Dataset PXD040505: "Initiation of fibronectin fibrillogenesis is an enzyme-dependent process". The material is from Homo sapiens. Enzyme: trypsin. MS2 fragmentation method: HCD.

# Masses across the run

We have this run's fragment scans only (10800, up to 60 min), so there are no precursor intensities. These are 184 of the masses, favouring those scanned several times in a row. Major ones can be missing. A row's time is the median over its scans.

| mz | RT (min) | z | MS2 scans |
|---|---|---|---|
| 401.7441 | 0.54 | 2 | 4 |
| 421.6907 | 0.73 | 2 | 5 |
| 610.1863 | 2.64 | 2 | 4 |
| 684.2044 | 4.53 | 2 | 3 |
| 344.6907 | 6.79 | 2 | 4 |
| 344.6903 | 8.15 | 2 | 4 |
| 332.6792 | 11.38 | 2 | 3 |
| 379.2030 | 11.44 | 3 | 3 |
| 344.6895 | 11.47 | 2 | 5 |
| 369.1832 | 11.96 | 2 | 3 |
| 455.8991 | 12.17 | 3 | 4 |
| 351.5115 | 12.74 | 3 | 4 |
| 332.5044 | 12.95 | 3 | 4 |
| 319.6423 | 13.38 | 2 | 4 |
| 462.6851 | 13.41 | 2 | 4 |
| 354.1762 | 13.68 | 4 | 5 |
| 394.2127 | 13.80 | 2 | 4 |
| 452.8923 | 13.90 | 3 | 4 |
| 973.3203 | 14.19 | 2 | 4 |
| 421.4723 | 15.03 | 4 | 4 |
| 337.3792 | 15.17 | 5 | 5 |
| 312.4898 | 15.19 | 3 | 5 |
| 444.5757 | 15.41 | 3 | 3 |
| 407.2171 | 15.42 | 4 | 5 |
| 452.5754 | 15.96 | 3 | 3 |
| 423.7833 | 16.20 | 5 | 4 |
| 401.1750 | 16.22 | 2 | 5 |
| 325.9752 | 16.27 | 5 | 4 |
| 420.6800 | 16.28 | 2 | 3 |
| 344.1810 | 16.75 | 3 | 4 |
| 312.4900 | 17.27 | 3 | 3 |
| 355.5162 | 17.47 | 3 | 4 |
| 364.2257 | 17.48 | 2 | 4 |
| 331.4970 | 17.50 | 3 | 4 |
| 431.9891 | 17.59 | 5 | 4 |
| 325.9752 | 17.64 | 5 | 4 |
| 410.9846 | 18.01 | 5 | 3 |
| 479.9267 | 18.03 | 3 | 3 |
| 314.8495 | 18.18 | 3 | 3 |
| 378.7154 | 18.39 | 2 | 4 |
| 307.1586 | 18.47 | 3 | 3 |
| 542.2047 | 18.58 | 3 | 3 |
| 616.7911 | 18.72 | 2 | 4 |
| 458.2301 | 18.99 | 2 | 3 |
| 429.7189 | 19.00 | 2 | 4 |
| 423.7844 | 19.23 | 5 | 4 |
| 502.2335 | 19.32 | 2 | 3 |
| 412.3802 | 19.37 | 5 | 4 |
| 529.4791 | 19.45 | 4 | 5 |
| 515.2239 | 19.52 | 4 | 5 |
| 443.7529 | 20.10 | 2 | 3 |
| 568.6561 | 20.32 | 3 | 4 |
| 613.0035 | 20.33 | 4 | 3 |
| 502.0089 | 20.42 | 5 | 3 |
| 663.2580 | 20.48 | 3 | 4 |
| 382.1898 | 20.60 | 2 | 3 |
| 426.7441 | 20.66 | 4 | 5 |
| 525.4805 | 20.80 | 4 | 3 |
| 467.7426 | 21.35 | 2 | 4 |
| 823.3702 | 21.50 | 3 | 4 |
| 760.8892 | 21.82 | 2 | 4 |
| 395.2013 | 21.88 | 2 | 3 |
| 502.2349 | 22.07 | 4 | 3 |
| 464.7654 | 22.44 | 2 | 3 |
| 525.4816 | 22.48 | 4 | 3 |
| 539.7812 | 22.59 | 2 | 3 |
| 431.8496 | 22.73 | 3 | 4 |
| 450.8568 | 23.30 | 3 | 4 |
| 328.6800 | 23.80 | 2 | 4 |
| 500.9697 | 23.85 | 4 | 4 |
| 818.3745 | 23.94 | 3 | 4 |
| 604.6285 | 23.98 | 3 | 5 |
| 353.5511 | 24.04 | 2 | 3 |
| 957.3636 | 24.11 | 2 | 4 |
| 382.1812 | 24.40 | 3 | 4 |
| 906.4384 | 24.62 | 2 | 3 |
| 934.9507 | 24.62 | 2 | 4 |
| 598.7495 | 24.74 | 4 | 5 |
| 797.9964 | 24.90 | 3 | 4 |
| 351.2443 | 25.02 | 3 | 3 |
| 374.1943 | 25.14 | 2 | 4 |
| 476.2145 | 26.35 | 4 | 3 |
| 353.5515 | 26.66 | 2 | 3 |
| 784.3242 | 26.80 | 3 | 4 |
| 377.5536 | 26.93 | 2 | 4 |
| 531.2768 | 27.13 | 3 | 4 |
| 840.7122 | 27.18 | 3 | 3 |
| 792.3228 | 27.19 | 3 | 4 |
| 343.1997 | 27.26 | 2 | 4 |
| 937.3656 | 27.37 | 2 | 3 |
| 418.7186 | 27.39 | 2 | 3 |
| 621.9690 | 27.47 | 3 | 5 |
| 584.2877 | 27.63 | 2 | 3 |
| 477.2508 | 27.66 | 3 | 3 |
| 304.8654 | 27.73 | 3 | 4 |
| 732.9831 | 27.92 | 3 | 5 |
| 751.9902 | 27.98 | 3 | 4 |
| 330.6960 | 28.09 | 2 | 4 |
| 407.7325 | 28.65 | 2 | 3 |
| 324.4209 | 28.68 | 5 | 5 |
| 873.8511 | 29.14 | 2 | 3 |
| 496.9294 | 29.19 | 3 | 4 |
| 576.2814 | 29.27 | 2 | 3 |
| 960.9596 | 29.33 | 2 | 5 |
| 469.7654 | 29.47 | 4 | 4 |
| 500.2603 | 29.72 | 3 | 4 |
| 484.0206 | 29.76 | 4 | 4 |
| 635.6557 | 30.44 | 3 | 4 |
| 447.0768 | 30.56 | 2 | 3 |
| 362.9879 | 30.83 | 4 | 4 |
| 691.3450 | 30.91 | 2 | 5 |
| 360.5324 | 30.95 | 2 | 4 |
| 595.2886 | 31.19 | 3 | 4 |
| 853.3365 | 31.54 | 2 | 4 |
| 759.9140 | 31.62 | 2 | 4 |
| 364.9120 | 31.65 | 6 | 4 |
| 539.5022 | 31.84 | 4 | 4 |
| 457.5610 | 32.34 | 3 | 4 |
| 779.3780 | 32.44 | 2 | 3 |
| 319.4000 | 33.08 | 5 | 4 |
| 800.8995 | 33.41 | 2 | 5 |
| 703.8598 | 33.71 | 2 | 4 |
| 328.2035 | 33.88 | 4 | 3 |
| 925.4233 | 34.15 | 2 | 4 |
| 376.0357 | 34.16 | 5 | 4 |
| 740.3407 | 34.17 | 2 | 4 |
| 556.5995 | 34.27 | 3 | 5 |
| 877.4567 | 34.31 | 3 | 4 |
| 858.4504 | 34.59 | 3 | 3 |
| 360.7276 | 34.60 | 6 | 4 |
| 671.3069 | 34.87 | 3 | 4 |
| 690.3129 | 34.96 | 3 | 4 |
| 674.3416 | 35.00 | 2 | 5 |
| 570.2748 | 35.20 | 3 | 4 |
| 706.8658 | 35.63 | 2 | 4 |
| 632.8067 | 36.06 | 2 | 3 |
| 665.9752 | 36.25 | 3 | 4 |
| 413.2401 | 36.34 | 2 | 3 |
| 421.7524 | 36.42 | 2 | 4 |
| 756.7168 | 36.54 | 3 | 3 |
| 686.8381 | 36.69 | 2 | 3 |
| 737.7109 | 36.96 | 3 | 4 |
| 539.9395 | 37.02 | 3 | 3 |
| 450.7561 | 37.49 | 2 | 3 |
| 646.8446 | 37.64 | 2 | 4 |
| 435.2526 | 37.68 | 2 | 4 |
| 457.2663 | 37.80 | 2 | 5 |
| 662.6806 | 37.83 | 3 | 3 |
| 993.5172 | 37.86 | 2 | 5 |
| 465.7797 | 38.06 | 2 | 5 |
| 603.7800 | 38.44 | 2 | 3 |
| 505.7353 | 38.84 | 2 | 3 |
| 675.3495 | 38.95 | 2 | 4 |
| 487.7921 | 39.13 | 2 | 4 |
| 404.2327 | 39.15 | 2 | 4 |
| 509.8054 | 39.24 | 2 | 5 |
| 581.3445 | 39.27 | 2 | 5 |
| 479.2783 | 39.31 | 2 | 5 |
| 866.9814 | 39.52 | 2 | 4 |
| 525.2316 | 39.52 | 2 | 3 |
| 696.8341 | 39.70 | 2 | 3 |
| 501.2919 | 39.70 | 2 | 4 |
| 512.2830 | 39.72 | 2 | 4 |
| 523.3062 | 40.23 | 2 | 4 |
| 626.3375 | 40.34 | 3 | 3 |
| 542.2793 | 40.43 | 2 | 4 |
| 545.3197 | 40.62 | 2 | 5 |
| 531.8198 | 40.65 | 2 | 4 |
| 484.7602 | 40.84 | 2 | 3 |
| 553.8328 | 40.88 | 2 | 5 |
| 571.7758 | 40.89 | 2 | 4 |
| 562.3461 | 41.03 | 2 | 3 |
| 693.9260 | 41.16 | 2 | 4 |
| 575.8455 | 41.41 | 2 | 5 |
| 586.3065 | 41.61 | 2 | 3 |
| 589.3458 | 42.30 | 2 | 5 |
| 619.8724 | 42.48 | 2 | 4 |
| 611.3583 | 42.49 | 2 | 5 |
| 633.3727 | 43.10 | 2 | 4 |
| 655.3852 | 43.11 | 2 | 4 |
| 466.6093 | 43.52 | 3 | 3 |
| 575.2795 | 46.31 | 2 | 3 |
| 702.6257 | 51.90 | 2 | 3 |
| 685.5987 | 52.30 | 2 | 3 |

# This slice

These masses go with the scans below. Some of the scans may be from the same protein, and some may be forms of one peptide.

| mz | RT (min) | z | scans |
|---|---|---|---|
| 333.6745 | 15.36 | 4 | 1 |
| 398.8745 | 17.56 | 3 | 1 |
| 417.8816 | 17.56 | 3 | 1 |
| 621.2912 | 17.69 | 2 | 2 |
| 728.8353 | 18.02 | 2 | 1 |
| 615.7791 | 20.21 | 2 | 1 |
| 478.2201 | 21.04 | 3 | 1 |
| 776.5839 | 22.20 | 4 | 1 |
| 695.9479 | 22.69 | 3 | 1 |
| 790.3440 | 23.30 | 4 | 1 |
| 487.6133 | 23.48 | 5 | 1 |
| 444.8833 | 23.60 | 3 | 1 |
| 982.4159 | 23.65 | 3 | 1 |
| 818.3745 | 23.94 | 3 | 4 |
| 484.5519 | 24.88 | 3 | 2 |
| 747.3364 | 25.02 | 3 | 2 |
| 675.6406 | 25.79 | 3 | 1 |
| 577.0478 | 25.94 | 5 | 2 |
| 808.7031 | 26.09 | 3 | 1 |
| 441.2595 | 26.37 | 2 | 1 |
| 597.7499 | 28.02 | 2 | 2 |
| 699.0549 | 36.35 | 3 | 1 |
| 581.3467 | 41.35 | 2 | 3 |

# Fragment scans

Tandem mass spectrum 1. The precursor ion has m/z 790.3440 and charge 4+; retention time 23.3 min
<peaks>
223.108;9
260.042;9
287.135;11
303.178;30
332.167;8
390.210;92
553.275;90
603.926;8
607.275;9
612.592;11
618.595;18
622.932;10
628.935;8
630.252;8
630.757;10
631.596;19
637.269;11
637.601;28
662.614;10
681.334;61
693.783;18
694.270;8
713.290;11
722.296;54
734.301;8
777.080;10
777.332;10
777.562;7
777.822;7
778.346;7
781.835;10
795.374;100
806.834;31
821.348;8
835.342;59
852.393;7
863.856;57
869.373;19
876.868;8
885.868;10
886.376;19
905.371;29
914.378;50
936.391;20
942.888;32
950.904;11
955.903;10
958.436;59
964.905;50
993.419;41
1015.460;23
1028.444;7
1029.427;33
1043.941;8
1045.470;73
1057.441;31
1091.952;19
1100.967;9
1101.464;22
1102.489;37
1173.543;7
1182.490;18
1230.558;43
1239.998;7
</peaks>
Ranking:
* C(cam)DNC(cam)RRPGGE(cam)PSPEGTTGQSYNQYSQR [25%]
* C(cam)D(cam)NC(cam)RRPGGEPSPEGTTGQSYNQYSQR [20%]
* (cam)-C(cam)DNC(cam)RRPGGEPSPEGTTGQSYNQYSQR [10%]
* something else [45%]
From: Fibronectin (FN1, P02751), if the peptide is right
Fragment assignments (top candidate):
303.178,y2
390.210,y3
553.275,y4
681.334,y5
795.374,y6
958.436,y7
1045.470,y8
1173.543,y9
1230.558,y10
630.252,b10++
722.296,b12++
835.342,b14++
863.856,b15++
914.378,b16++
964.905,b17++
993.419,b18++
662.614,b18+++
1057.441,b19++
1100.967,b20++
734.301,b20+++
1182.490,b21++
869.373,b23+++
332.167,y5-H2O++
778.346,y6-NH3
1028.444,y8-NH3
607.275,y10-NH3++
713.290,b12-H2O++
905.371,b16-H2O++
955.903,b17-H2O++
1091.952,b20-H2O++
287.135,int TGQ
630.757,b10++ iso1
1101.464,b20++ iso1

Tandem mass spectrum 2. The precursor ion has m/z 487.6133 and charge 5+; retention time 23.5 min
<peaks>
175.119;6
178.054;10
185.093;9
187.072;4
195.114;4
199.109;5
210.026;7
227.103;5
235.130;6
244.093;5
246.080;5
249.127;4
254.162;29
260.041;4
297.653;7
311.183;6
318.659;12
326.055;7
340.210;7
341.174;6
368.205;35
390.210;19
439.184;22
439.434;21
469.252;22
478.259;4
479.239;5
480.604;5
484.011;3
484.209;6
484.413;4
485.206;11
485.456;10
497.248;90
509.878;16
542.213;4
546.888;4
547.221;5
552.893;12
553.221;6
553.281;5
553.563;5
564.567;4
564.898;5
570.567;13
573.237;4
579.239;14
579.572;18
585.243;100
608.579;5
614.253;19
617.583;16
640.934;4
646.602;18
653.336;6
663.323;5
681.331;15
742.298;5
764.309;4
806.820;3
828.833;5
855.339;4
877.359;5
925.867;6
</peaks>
Ranking: unknown

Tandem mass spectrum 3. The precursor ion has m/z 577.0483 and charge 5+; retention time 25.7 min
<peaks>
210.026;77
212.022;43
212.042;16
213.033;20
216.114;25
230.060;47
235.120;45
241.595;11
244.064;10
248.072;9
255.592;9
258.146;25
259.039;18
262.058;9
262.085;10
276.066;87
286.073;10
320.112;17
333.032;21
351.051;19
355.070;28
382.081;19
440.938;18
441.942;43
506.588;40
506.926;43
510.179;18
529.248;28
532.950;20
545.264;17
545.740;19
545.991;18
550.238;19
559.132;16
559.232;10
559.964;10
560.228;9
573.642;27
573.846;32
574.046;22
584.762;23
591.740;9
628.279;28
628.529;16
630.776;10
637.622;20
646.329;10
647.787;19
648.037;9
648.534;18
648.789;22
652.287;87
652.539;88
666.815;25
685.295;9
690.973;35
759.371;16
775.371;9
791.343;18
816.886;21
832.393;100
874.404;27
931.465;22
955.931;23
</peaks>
Ranking:
* C(cam)DPHEATC(cam)YDDGKTYHVGE(cam)QWQK [50%]
* C(cam)DPHEATC(cam)YDDGKTYHVGEQWQK(cam) [5%]
* something else [45%]
From: Fibronectin (FN1, P02751), if the peptide is right
Fragment assignments (top candidate):
775.371,y5
832.393,y6
931.465,y7
666.815,y10++
759.371,y12++
506.588,y12+++
816.886,y13++
874.404,y14++
955.931,y15++
637.622,y15+++
690.973,y16+++
791.343,y19+++
276.066,b2
510.179,b4
255.592,b4++
320.112,b5++
258.146,y2-NH3
248.072,a2
573.642,parent-NH3^5
506.926,y12+++ iso1
573.846,parent-NH3^5 iso1
574.046,parent-NH3^5 iso2

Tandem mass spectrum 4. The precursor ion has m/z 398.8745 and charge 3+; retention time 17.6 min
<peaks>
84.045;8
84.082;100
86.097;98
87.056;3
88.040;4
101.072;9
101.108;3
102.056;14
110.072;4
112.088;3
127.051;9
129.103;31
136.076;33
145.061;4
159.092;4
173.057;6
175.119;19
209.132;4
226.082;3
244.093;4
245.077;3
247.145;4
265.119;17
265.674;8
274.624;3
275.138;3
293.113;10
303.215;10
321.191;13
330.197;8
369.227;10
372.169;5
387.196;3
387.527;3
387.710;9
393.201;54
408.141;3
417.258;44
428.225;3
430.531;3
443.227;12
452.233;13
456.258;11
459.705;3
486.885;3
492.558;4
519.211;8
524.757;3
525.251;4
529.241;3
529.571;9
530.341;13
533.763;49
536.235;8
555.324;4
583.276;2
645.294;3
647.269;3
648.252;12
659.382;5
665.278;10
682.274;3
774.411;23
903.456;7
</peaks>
Ranking:
* KYEDEINKR [99%]
From: Keratin, type II cytoskeletal 1 (KRT1, P04264) (or a close relative)
Fragment assignments:
175.119,y1
303.215,y2
417.258,y3
209.132,y3++
530.341,y4
265.674,y4++
659.382,y5
330.197,y5++
774.411,y6
387.710,y6++
903.456,y7
452.233,y7++
533.763,y8++
536.235,b4
665.278,b5
321.191,y5-H2O++
443.227,y7-H2O++
524.757,y8-H2O++
525.251,y8-NH3++
275.138,b2-NH3
519.211,b4-NH3
647.269,b5-H2O
648.252,b5-NH3
101.108,a1
393.201,parent-NH3+++
245.077,int ED
265.119,int YE-CO
293.113,int YE
408.141,int YED
84.045,immonium E-H2O
84.082,immonium K-NH3
86.097,immonium L/I
87.056,immonium N
88.040,immonium D
102.056,immonium E
112.088,immonium R-NH3
136.076,immonium Y

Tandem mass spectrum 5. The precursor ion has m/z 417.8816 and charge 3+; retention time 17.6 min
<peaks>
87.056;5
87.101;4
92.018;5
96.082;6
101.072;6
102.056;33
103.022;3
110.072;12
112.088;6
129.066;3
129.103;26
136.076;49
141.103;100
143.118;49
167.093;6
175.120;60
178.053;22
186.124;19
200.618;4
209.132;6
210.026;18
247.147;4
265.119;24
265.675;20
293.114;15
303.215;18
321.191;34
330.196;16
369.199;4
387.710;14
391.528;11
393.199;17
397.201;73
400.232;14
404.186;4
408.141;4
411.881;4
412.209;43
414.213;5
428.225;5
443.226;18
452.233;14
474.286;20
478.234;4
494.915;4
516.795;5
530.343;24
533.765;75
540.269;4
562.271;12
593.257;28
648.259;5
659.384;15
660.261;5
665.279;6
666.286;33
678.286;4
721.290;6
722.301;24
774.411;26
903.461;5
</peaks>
Against scan 4, the neutral mass is about 57.02 Da heavier. Recurring here: that scan's y4++, y5, y5++, y6, y6++, y7, y7++ and y8++. Shifted by that mass: that scan's b4 to 593.257, b5 to 722.301.
Ranking:
* K(cam)YEDEINKR [50%]
* (cam)-KYEDEINKR [35%]
From: Keratin, type II cytoskeletal 1 (KRT1, P04264) (or a close relative)
Fragment assignments (top candidate):
175.120,y1
303.215,y2
209.132,y3++
530.343,y4
265.675,y4++
659.384,y5
330.196,y5++
774.411,y6
387.710,y6++
903.461,y7
452.233,y7++
533.765,y8++
478.234,b3
593.257,b4
722.301,b5
400.232,y3-NH3
200.618,y3-NH3++
443.226,y7-H2O++
321.191,a2
411.881,parent-H2O+++
412.209,parent-NH3+++
265.119,int YE-CO
293.114,int YE
408.141,int YED
87.056,immonium N
102.056,immonium E
112.088,immonium R-NH3
136.076,immonium Y

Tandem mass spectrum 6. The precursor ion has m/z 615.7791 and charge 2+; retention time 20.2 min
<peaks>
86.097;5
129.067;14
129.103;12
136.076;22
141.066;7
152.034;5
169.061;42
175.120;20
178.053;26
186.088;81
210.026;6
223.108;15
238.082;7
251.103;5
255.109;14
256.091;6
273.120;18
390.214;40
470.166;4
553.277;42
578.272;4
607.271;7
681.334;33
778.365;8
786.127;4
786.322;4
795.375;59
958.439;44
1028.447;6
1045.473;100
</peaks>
Ranking:
* GQSYNQYSQR [99%]
From: Fibronectin (FN1, P02751)
Fragment assignments:
175.120,y1
390.214,y3
553.277,y4
681.334,y5
795.375,y6
958.439,y7
1045.473,y8
186.088,b2
273.120,b3
1028.447,y8-NH3
169.061,b2-NH3
255.109,b3-H2O
256.091,b3-NH3
607.271,parent-NH3++
223.108,int SY-CO
251.103,int SY
136.076,immonium Y

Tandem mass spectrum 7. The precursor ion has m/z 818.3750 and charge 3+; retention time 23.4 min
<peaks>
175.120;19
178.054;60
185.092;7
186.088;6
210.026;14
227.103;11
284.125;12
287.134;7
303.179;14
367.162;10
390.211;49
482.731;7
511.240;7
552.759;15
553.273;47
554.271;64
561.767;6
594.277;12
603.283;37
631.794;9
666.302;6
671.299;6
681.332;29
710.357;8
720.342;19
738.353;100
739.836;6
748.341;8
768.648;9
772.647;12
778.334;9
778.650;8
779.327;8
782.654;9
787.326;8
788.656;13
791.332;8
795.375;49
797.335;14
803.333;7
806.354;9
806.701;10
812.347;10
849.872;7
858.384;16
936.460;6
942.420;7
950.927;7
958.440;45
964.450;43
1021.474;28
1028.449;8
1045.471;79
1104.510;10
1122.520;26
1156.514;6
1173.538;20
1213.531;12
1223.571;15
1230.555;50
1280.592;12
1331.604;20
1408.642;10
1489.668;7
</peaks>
Ranking:
* RPGGE(cam)PSPEGTTGQSYNQYSQR [40%]
* (cam)-RPGGEPSPEGTTGQSYNQYSQR [35%]
* something else [25%]
From: Fibronectin (FN1, P02751), if the peptide is right
Fragment assignments (top candidate):
175.120,y1
303.179,y2
390.211,y3
553.273,y4
681.332,y5
795.375,y6
958.440,y7
1045.471,y8
1173.538,y9
1230.555,y10
1331.604,y11
666.302,y11++
1489.668,y13
858.384,y15++
554.271,b5
738.353,b7
964.450,b9
482.731,b9++
1021.474,b10
511.240,b10++
1122.520,b11
561.767,b11++
1223.571,b12
1280.592,b13
1408.642,b14
748.341,b15++
950.927,b18++
1028.449,y8-NH3
1156.514,y9-NH3
1213.531,y10-NH3
849.872,y15-NH3++
720.342,b7-H2O
1104.510,b11-H2O
552.759,b11-H2O++
603.283,b12-H2O++
631.794,b13-H2O++
739.836,b15-NH3++
942.420,b18-NH3++
710.357,a7
936.460,a9
185.092,int PS
186.088,int GQ
227.103,int PE
284.125,int E(cam)P
287.134,int TGQ

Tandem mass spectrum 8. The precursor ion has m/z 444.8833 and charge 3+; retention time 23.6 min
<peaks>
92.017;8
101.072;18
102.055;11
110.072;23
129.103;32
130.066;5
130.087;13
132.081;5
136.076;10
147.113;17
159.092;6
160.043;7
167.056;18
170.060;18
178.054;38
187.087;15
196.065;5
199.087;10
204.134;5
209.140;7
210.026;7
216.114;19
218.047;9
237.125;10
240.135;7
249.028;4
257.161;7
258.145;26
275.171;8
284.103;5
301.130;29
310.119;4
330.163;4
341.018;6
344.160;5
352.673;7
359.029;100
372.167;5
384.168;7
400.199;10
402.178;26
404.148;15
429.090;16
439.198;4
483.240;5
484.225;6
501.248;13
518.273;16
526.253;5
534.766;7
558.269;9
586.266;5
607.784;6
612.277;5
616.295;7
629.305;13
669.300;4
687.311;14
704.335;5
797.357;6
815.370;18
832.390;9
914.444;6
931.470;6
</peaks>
Ranking: unassigned

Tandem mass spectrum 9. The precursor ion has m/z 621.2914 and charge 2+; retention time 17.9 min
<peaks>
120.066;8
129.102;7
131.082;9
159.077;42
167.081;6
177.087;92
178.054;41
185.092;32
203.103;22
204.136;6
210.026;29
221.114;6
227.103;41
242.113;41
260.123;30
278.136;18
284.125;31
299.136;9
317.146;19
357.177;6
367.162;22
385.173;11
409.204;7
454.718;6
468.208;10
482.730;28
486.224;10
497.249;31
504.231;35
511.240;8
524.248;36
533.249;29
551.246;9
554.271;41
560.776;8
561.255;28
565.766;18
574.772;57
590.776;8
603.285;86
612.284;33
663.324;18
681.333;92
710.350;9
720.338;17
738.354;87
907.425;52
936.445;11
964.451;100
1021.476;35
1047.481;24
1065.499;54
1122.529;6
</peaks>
Ranking:
* RPGGEPSPEGTTG [85%]
* something else [15%]
From: Fibronectin (FN1, P02751)
Fragment assignments:
177.087,y2
278.136,y3
561.255,y6
497.249,b5
681.333,b7
907.425,b9
964.451,b10
482.730,b10++
1065.499,b11
533.249,b11++
159.077,y2-H2O
260.123,y3-H2O
317.146,y4-H2O
663.324,b7-H2O
1047.481,b11-H2O
524.248,b11-H2O++
574.772,b12-H2O++
612.284,parent-H2O++
167.081,int PS-H2O
185.092,int PS
203.103,int TT
227.103,int EP
284.125,int GEP
385.173,int PEGT
468.208,int PSPEG
486.224,int PEGTT

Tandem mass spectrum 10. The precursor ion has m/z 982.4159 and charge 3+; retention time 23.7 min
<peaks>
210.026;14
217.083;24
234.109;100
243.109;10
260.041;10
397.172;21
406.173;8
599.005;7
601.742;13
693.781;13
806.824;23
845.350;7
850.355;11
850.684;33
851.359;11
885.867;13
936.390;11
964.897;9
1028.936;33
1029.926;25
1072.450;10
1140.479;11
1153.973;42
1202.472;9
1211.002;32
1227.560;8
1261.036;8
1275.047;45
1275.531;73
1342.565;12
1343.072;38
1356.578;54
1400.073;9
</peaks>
Ranking:
* C(cam)DNC(cam)RRPGGEPSPEGTTGQSYNQYSQ [99%]
From: Fibronectin (FN1, P02751)
Fragment assignments:
234.109,y2
397.172,y3
1202.472,b10
601.742,b10++
693.781,b12++
806.824,b14++
885.867,b16++
936.390,b17++
964.897,b18++
1028.936,b19++
1072.450,b20++
1153.973,b21++
1211.002,b22++
1275.047,b23++
1356.578,b24++
1400.073,b25++
217.083,y2-NH3
243.109,int NQ
406.173,int YNQ

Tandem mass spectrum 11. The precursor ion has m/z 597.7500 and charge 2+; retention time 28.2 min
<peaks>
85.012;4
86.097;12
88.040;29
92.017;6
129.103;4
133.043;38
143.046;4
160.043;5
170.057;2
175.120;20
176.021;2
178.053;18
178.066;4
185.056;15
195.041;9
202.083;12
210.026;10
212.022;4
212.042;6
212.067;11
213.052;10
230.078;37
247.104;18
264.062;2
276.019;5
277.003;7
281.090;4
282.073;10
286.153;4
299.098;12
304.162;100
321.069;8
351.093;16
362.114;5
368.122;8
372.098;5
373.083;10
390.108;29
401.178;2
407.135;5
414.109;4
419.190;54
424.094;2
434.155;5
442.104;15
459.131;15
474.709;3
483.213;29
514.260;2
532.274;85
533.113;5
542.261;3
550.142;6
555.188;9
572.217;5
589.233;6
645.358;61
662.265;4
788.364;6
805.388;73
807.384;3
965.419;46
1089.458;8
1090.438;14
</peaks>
Ranking:
* DNC(cam)C(cam)ILDER [99%]
From: Fibrinogen gamma chain (FGG, P02679)
Fragment assignments:
175.120,y1
304.162,y2
419.190,y3
532.274,y4
645.358,y5
805.388,y6
965.419,y7
483.213,y7++
230.078,b2
390.108,b3
550.142,b4
286.153,y2-H2O
401.178,y3-H2O
514.260,y4-H2O
788.364,y6-NH3
212.067,b2-H2O
213.052,b2-NH3
372.098,b3-H2O
373.083,b3-NH3
533.113,b4-NH3
88.040,a1
202.083,a2
362.114,a3
589.233,parent-NH3++
321.069,int C(cam)C(cam)
434.155,int C(cam)C(cam)I
86.097,immonium L/I
133.043,immonium C(cam)

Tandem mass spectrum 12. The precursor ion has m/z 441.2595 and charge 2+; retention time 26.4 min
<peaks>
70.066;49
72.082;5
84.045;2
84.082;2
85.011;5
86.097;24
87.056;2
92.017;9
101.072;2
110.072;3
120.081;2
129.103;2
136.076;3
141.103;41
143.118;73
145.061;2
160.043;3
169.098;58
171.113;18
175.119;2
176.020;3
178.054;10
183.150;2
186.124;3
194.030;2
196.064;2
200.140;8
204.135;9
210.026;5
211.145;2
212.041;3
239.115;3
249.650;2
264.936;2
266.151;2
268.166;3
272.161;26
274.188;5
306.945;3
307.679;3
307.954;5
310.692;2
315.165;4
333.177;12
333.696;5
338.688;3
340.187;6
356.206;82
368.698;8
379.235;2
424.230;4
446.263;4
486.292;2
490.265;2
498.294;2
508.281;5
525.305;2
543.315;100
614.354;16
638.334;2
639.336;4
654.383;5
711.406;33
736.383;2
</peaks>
Ranking:
* GLPAPIEK(cam) [65%]
* GLPAPIE(cam)K [10%]
* something else [25%]
From: Immunoglobulin heavy constant gamma 2 (IGHG2, P01859) (or a close relative), if the peptide is right
Fragment assignments (top candidate):
204.135,y1
333.177,y2
446.263,y3
543.315,y4
272.161,y4++
614.354,y5
307.679,y5++
711.406,y6
356.206,y6++
171.113,b2
268.166,b3
186.124,y1-H2O
315.165,y2-H2O
525.305,y4-H2O
143.118,a2
141.103,int PA-CO
169.098,int PA
183.150,int LP-CO
211.145,int LP
266.151,int PAP
340.187,int PIE
379.235,int LPAP
508.281,int PAPIE
70.066,immonium P
84.045,immonium E-H2O
86.097,immonium L/I

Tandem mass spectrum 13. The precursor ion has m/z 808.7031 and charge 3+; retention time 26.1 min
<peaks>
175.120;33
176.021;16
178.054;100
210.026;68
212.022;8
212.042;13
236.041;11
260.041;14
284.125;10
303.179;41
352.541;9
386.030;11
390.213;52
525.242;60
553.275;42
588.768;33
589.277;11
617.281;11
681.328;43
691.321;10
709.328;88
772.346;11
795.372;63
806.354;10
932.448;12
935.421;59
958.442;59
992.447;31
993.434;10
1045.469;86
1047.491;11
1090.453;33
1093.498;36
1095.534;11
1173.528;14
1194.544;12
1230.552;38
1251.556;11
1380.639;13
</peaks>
Against scan 6, this peptide measures about 1193.54 Da heavier. The peaks in common include scan 6's y1, y3, y4, y5, y6, y7 and y8.
Ranking:
* (fo)-RPGGEPSPEGTTGQSYNQYSQR [80%]
* something else [20%]
From: Fibronectin (FN1, P02751), if the peptide is right
Fragment assignments:
175.120,y1
303.179,y2
390.213,y3
553.275,y4
681.328,y5
795.372,y6
958.442,y7
1045.469,y8
1173.528,y9
1230.552,y10
525.242,b5
709.328,b7
935.421,b9
992.447,b10
1093.498,b11
1194.544,b12
1251.556,b13
691.321,b7-H2O
588.768,b12-H2O++
617.281,b13-H2O++
806.354,b16-H2O++
284.125,int GEP

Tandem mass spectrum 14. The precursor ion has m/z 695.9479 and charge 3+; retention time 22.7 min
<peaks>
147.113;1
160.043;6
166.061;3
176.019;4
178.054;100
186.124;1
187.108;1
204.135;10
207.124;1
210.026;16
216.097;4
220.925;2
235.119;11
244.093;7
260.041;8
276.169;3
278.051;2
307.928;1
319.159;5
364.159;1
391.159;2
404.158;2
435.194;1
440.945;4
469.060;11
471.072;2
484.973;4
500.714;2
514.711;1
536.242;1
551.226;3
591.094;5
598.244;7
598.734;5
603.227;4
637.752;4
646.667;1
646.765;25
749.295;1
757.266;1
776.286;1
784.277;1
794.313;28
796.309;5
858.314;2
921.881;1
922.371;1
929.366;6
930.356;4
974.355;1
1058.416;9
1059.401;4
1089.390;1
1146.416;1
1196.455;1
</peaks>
Ranking:
* (cam)-GEFKC(cam)DPHEATC(cam)YDDGK [55%]
* GE(cam)FKC(cam)DPHEATC(cam)YDDGK [20%]
* something else [25%]
From: Fibronectin (FN1, P02751), if the peptide is right
Fragment assignments (top candidate):
147.113,y1
204.135,y2
319.159,y3
858.314,y7
929.366,y8
1058.416,y9
598.244,y10++
646.765,y11++
784.277,y13++
921.881,y15++
244.093,b2
391.159,b3
794.313,b6
514.711,b8++
186.124,y2-H2O
187.108,y2-NH3
637.752,y11-H2O++
216.097,a2
364.159,int PHE
404.158,int KC(cam)D
551.226,int FKC(cam)D

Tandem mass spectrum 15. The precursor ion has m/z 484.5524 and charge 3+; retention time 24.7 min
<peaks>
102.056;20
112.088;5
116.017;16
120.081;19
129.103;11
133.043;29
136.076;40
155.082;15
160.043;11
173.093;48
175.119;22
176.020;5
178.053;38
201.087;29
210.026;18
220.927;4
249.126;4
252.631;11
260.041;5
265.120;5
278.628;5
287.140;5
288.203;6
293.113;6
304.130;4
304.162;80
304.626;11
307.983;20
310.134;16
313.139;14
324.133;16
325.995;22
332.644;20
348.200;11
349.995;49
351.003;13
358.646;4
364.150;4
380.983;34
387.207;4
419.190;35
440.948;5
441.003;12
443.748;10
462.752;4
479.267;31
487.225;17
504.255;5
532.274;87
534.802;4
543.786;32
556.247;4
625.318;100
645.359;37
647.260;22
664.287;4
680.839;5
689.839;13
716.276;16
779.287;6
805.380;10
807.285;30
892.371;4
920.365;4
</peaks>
Compared with scan 11, the neutral mass is about 257.15 Da heavier. Shared peaks include that scan's y1, y2, y3, y4 and y5. Shifted by that mass: scan 11's b2 to 487.225 (b4 here), b3 to 647.260 (b5 here), b4 to 807.285 (b6 here).
Ranking:
* TRDNC(cam)C(cam)ILDER [99%]
From: Fibrinogen gamma chain (FGG, P02679)
Fragment assignments:
175.119,y1
304.162,y2
419.190,y3
532.274,y4
645.359,y5
487.225,b4
647.260,b5
324.133,b5++
807.285,b6
920.365,b7
387.207,int C(cam)IL
102.056,immonium E
112.088,immonium R-NH3
133.043,immonium C(cam)

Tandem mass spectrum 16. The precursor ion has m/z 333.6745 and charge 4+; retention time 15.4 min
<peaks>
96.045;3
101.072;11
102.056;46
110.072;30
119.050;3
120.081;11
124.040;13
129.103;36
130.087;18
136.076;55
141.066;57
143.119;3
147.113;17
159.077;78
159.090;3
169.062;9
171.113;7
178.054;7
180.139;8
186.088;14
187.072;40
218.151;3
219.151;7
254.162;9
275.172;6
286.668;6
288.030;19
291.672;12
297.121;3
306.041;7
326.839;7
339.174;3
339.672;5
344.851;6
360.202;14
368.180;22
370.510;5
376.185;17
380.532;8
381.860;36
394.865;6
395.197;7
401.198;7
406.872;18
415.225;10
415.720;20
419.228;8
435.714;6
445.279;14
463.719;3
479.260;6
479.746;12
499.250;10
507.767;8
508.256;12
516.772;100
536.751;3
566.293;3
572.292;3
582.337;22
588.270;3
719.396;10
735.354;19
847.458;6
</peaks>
Ranking:
* IGEGQQHHLGGAK [99%]
From: Fibrinogen gamma chain (FGG, P02679)
Fragment assignments:
147.113,y1
218.151,y2
275.172,y3
445.279,y5
582.337,y6
291.672,y6++
719.396,y7
360.202,y7++
847.458,y8
516.772,y10++
344.851,y10+++
406.872,y12+++
171.113,b2
129.103,y1-H2O
130.087,y1-NH3
415.720,y8-NH3++
479.746,y9-NH3++
508.256,y10-NH3++
572.292,y11-H2O++
143.119,a2
186.088,int GGA
101.072,immonium Q
102.056,immonium E
110.072,immonium H

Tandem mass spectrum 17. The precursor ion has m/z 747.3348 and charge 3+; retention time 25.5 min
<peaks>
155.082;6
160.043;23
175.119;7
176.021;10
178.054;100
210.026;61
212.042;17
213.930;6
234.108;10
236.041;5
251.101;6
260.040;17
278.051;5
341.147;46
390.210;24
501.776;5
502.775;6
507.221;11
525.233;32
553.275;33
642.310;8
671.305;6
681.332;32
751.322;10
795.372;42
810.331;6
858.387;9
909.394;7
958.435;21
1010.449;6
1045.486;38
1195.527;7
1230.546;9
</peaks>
Compared with scan 6, the neutral mass is about 1009.44 Da heavier. The peaks in common include scan 6's y1, y3, y4, y5, y6, y7 and y8. Moved by the same mass: that scan's b2 to 1195.527 (b13 here).
Ranking:
* PGGEPSPEGTTGQSYNQYSQR [99%]
From: Fibronectin (FN1, P02751)
Fragment assignments:
175.119,y1
390.210,y3
553.275,y4
681.332,y5
795.372,y6
958.435,y7
1045.486,y8
1230.546,y10
858.387,y15++
155.082,b2
341.147,b4
525.233,b6
751.322,b8
909.394,b10
1010.449,b11
1195.527,b13
507.221,b6-H2O
251.101,int SY

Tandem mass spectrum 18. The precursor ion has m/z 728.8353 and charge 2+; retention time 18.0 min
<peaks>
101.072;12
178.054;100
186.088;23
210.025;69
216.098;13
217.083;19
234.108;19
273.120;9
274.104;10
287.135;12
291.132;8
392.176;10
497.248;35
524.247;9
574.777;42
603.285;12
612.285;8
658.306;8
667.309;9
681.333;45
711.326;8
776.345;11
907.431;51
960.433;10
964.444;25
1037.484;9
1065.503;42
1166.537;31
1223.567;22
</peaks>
Compared with scan 9, the neutral mass is about 215.09 Da heavier. The peaks in common include scan 9's b5, b7, b9, b10 and b11. Moved by the same mass: scan 9's y2 to 392.176 (y4 here), y6 to 776.345 (y8 here).
Ranking:
* RPGGEPSPEGTTGQS [99%]
From: Fibronectin (FN1, P02751)
Fragment assignments:
234.108,y2
291.132,y3
392.176,y4
776.345,y8
960.433,y10
497.248,b5
681.333,b7
907.431,b9
964.444,b10
1065.503,b11
1166.537,b12
1223.567,b13
612.285,b13++
216.098,y2-H2O
217.083,y2-NH3
273.120,y3-H2O
274.104,y3-NH3
524.247,b11-H2O++
574.777,b12-H2O++
603.285,b13-H2O++
667.309,b14-H2O++
186.088,int GQ
287.135,int TGQ
101.072,immonium Q

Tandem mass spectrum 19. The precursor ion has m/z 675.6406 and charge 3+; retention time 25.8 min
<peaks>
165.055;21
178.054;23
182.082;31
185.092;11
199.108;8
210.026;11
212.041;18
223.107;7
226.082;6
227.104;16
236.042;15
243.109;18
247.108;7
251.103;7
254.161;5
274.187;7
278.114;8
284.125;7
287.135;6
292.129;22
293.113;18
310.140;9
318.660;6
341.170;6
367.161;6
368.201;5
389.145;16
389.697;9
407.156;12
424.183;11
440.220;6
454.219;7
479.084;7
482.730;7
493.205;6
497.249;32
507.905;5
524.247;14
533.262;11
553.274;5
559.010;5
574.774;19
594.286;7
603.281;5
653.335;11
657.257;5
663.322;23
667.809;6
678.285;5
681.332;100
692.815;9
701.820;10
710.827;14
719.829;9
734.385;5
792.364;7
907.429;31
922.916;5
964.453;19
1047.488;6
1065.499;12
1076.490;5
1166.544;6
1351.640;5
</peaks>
Relative to scan 18, the neutral mass is about 568.24 Da heavier. Recurring here: scan 18's b5, b7, b9, b10, b11 and b12.
Ranking:
* RPGGEPSPEGTTGQSYNQY [99%]
From: Fibronectin (FN1, P02751)
Fragment assignments:
182.082,y1
310.140,y2
424.183,y3
254.161,b2
368.201,b4
497.249,b5
681.332,b7
341.170,b7++
389.697,b8++
907.429,b9
454.219,b9++
964.453,b10
482.730,b10++
1065.499,b11
1166.544,b12
1351.640,b14
719.829,b15++
292.129,y2-H2O
293.113,y2-NH3
407.156,y3-NH3
657.257,y5-NH3
663.322,b7-H2O
1047.488,b11-H2O
524.247,b11-H2O++
574.774,b12-H2O++
603.281,b13-H2O++
667.809,b14-NH3++
710.827,b15-H2O++
792.364,b16-H2O++
653.335,a7
185.092,int PS
199.108,int EP-CO
223.107,int SY-CO
227.104,int EP
243.109,int NQ
251.103,int SY
278.114,int YN
284.125,int GEP
287.135,int TGQ
493.205,int QSYN

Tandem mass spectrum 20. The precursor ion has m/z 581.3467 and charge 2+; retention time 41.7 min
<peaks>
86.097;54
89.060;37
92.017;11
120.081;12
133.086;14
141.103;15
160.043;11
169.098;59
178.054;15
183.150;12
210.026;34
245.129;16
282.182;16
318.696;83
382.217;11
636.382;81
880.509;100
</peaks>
Ranking:
* APLYKTVEIK [60%]
* something else [40%]
From: Palmitoyltransferase ZDHHC5 (ZDHHC5, Q9C0B5), if the peptide is right
Fragment assignments:
880.509,y7
169.098,b2
282.182,b3
141.103,a2
86.097,immonium L/I

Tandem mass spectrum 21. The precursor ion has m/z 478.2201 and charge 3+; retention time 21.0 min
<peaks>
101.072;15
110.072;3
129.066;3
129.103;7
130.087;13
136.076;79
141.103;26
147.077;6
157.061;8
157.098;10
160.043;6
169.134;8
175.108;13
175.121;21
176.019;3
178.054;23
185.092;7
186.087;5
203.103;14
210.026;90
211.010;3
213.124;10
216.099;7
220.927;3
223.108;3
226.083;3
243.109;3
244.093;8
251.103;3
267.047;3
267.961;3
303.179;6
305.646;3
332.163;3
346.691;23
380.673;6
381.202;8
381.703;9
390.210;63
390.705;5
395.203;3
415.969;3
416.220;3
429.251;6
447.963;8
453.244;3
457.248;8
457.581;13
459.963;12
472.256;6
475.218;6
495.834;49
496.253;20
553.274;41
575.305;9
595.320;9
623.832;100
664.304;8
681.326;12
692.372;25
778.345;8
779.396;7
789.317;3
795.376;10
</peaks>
Compared with scan 6, this peptide measures about 202.09 Da heavier. Recurring here: scan 6's y1, y3, y4, y5 and y6. Moved by the same mass: that scan's b3 to 475.218 (b5 here).
Ranking:
* TTGQSYNQYSQR [99%]
From: Fibronectin (FN1, P02751)
Fragment assignments:
175.121,y1
303.179,y2
390.210,y3
553.274,y4
681.326,y5
795.376,y6
203.103,b2
475.218,b5
664.304,y5-NH3
332.163,y5-H2O++
778.345,y6-NH3
185.092,b2-H2O
175.108,a2
101.072,immonium Q
136.076,immonium Y

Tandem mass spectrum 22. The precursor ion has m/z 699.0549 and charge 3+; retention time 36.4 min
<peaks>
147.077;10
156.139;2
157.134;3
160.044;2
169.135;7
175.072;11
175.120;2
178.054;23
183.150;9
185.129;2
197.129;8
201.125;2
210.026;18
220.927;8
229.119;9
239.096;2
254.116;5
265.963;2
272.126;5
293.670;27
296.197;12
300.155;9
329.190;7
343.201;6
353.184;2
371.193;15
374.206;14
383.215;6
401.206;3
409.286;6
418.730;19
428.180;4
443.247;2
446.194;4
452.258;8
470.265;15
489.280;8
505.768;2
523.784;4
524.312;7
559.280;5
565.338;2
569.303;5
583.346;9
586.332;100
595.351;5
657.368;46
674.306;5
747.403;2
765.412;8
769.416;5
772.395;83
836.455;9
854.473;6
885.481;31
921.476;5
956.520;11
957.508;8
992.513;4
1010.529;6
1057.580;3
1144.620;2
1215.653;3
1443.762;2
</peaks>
Ranking: no peptide assigned

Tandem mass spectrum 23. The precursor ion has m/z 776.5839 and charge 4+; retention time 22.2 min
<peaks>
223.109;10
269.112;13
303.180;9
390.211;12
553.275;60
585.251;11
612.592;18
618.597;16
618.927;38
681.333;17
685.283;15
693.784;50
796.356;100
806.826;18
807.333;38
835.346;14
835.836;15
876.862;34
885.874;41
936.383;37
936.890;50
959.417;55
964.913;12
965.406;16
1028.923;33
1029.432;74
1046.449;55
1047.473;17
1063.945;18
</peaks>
Ranking:
* C(cam)DNC(cam)RRPGGEPSPEGTTGQSYN(deam)QYSQR isolated at M+1 [90%]
From: Fibronectin (FN1, P02751)
Fragment assignments:
303.180,y2
390.211,y3
553.275,y4
681.333,y5
796.356,y6
959.417,y7
1046.449,y8
693.784,b12++
806.826,b14++
835.346,b15++
885.874,b16++
936.383,b17++
964.913,b18++
1028.923,b19++
1029.432,y8-NH3
685.283,b12-NH3++
876.862,b16-H2O++
1063.945,b20-NH3++
807.333,b14++ iso1
936.890,b17++ iso1
965.406,b18++ iso1

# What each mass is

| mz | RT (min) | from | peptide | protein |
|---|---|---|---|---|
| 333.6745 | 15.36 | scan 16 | IGEGQQHHLGGAK | FGG |
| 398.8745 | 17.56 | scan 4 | KYEDEINKR | KRT1 (or a close relative) |
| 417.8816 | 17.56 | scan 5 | K(cam)YEDEINKR (site uncertain) | KRT1 (or a close relative) |
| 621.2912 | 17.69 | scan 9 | RPGGEPSPEGTTG | FN1 |
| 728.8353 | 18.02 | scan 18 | RPGGEPSPEGTTGQS | FN1 |
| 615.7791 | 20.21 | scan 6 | GQSYNQYSQR | FN1 |
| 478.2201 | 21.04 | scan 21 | TTGQSYNQYSQR | FN1 |
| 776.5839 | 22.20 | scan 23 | C(cam)DNC(cam)RRPGGEPSPEGTTGQSYN(deam)QYSQR isolated at M+1 | FN1 |
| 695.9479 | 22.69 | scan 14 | (cam)-GEFKC(cam)DPHEATC(cam)YDDGK (uncertain) | FN1, if the peptide is right |
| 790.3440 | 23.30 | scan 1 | C(cam)DNC(cam)RRPGGE(cam)PSPEGTTGQSYNQYSQR (only a guess) | FN1, if the peptide is right |
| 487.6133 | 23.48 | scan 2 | unknown | - |
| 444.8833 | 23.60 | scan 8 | unknown | - |
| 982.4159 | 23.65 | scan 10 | C(cam)DNC(cam)RRPGGEPSPEGTTGQSYNQYSQ | FN1 |
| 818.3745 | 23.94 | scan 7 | RPGGE(cam)PSPEGTTGQSYNQYSQR (only a guess) | FN1, if the peptide is right |
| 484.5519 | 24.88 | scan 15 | TRDNC(cam)C(cam)ILDER | FGG |
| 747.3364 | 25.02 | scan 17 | PGGEPSPEGTTGQSYNQYSQR | FN1 |
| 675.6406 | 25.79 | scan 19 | RPGGEPSPEGTTGQSYNQY | FN1 |
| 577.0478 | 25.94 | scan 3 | C(cam)DPHEATC(cam)YDDGKTYHVGE(cam)QWQK (only a guess) | FN1, if the peptide is right |
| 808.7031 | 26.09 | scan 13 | (fo)-RPGGEPSPEGTTGQSYNQYSQR (uncertain) | FN1, if the peptide is right |
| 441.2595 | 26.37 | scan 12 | GLPAPIEK(cam) (uncertain) | IGHG2 (or a close relative), if the peptide is right |
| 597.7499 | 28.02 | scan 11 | DNC(cam)C(cam)ILDER | FGG |
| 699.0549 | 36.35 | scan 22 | unknown | - |
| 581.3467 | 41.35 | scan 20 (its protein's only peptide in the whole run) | APLYKTVEIK (uncertain) | ZDHHC5, if the peptide is right (rests on one peptide) |

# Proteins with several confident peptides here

- Scans 6, 9, 10, 17, 18, 19, 21 and 23: 8 peptides of Fibronectin (FN1, P02751). These scans cover residues 2421-2447 of its 2477 residues. Scans 1, 3, 7, 13 and 14 may belong here too.
- Scans 11, 15 and 16: 3 peptides of Fibrinogen gamma chain (FGG, P02679). These scans cover residues 30-40 and 420-432 of its 453 residues.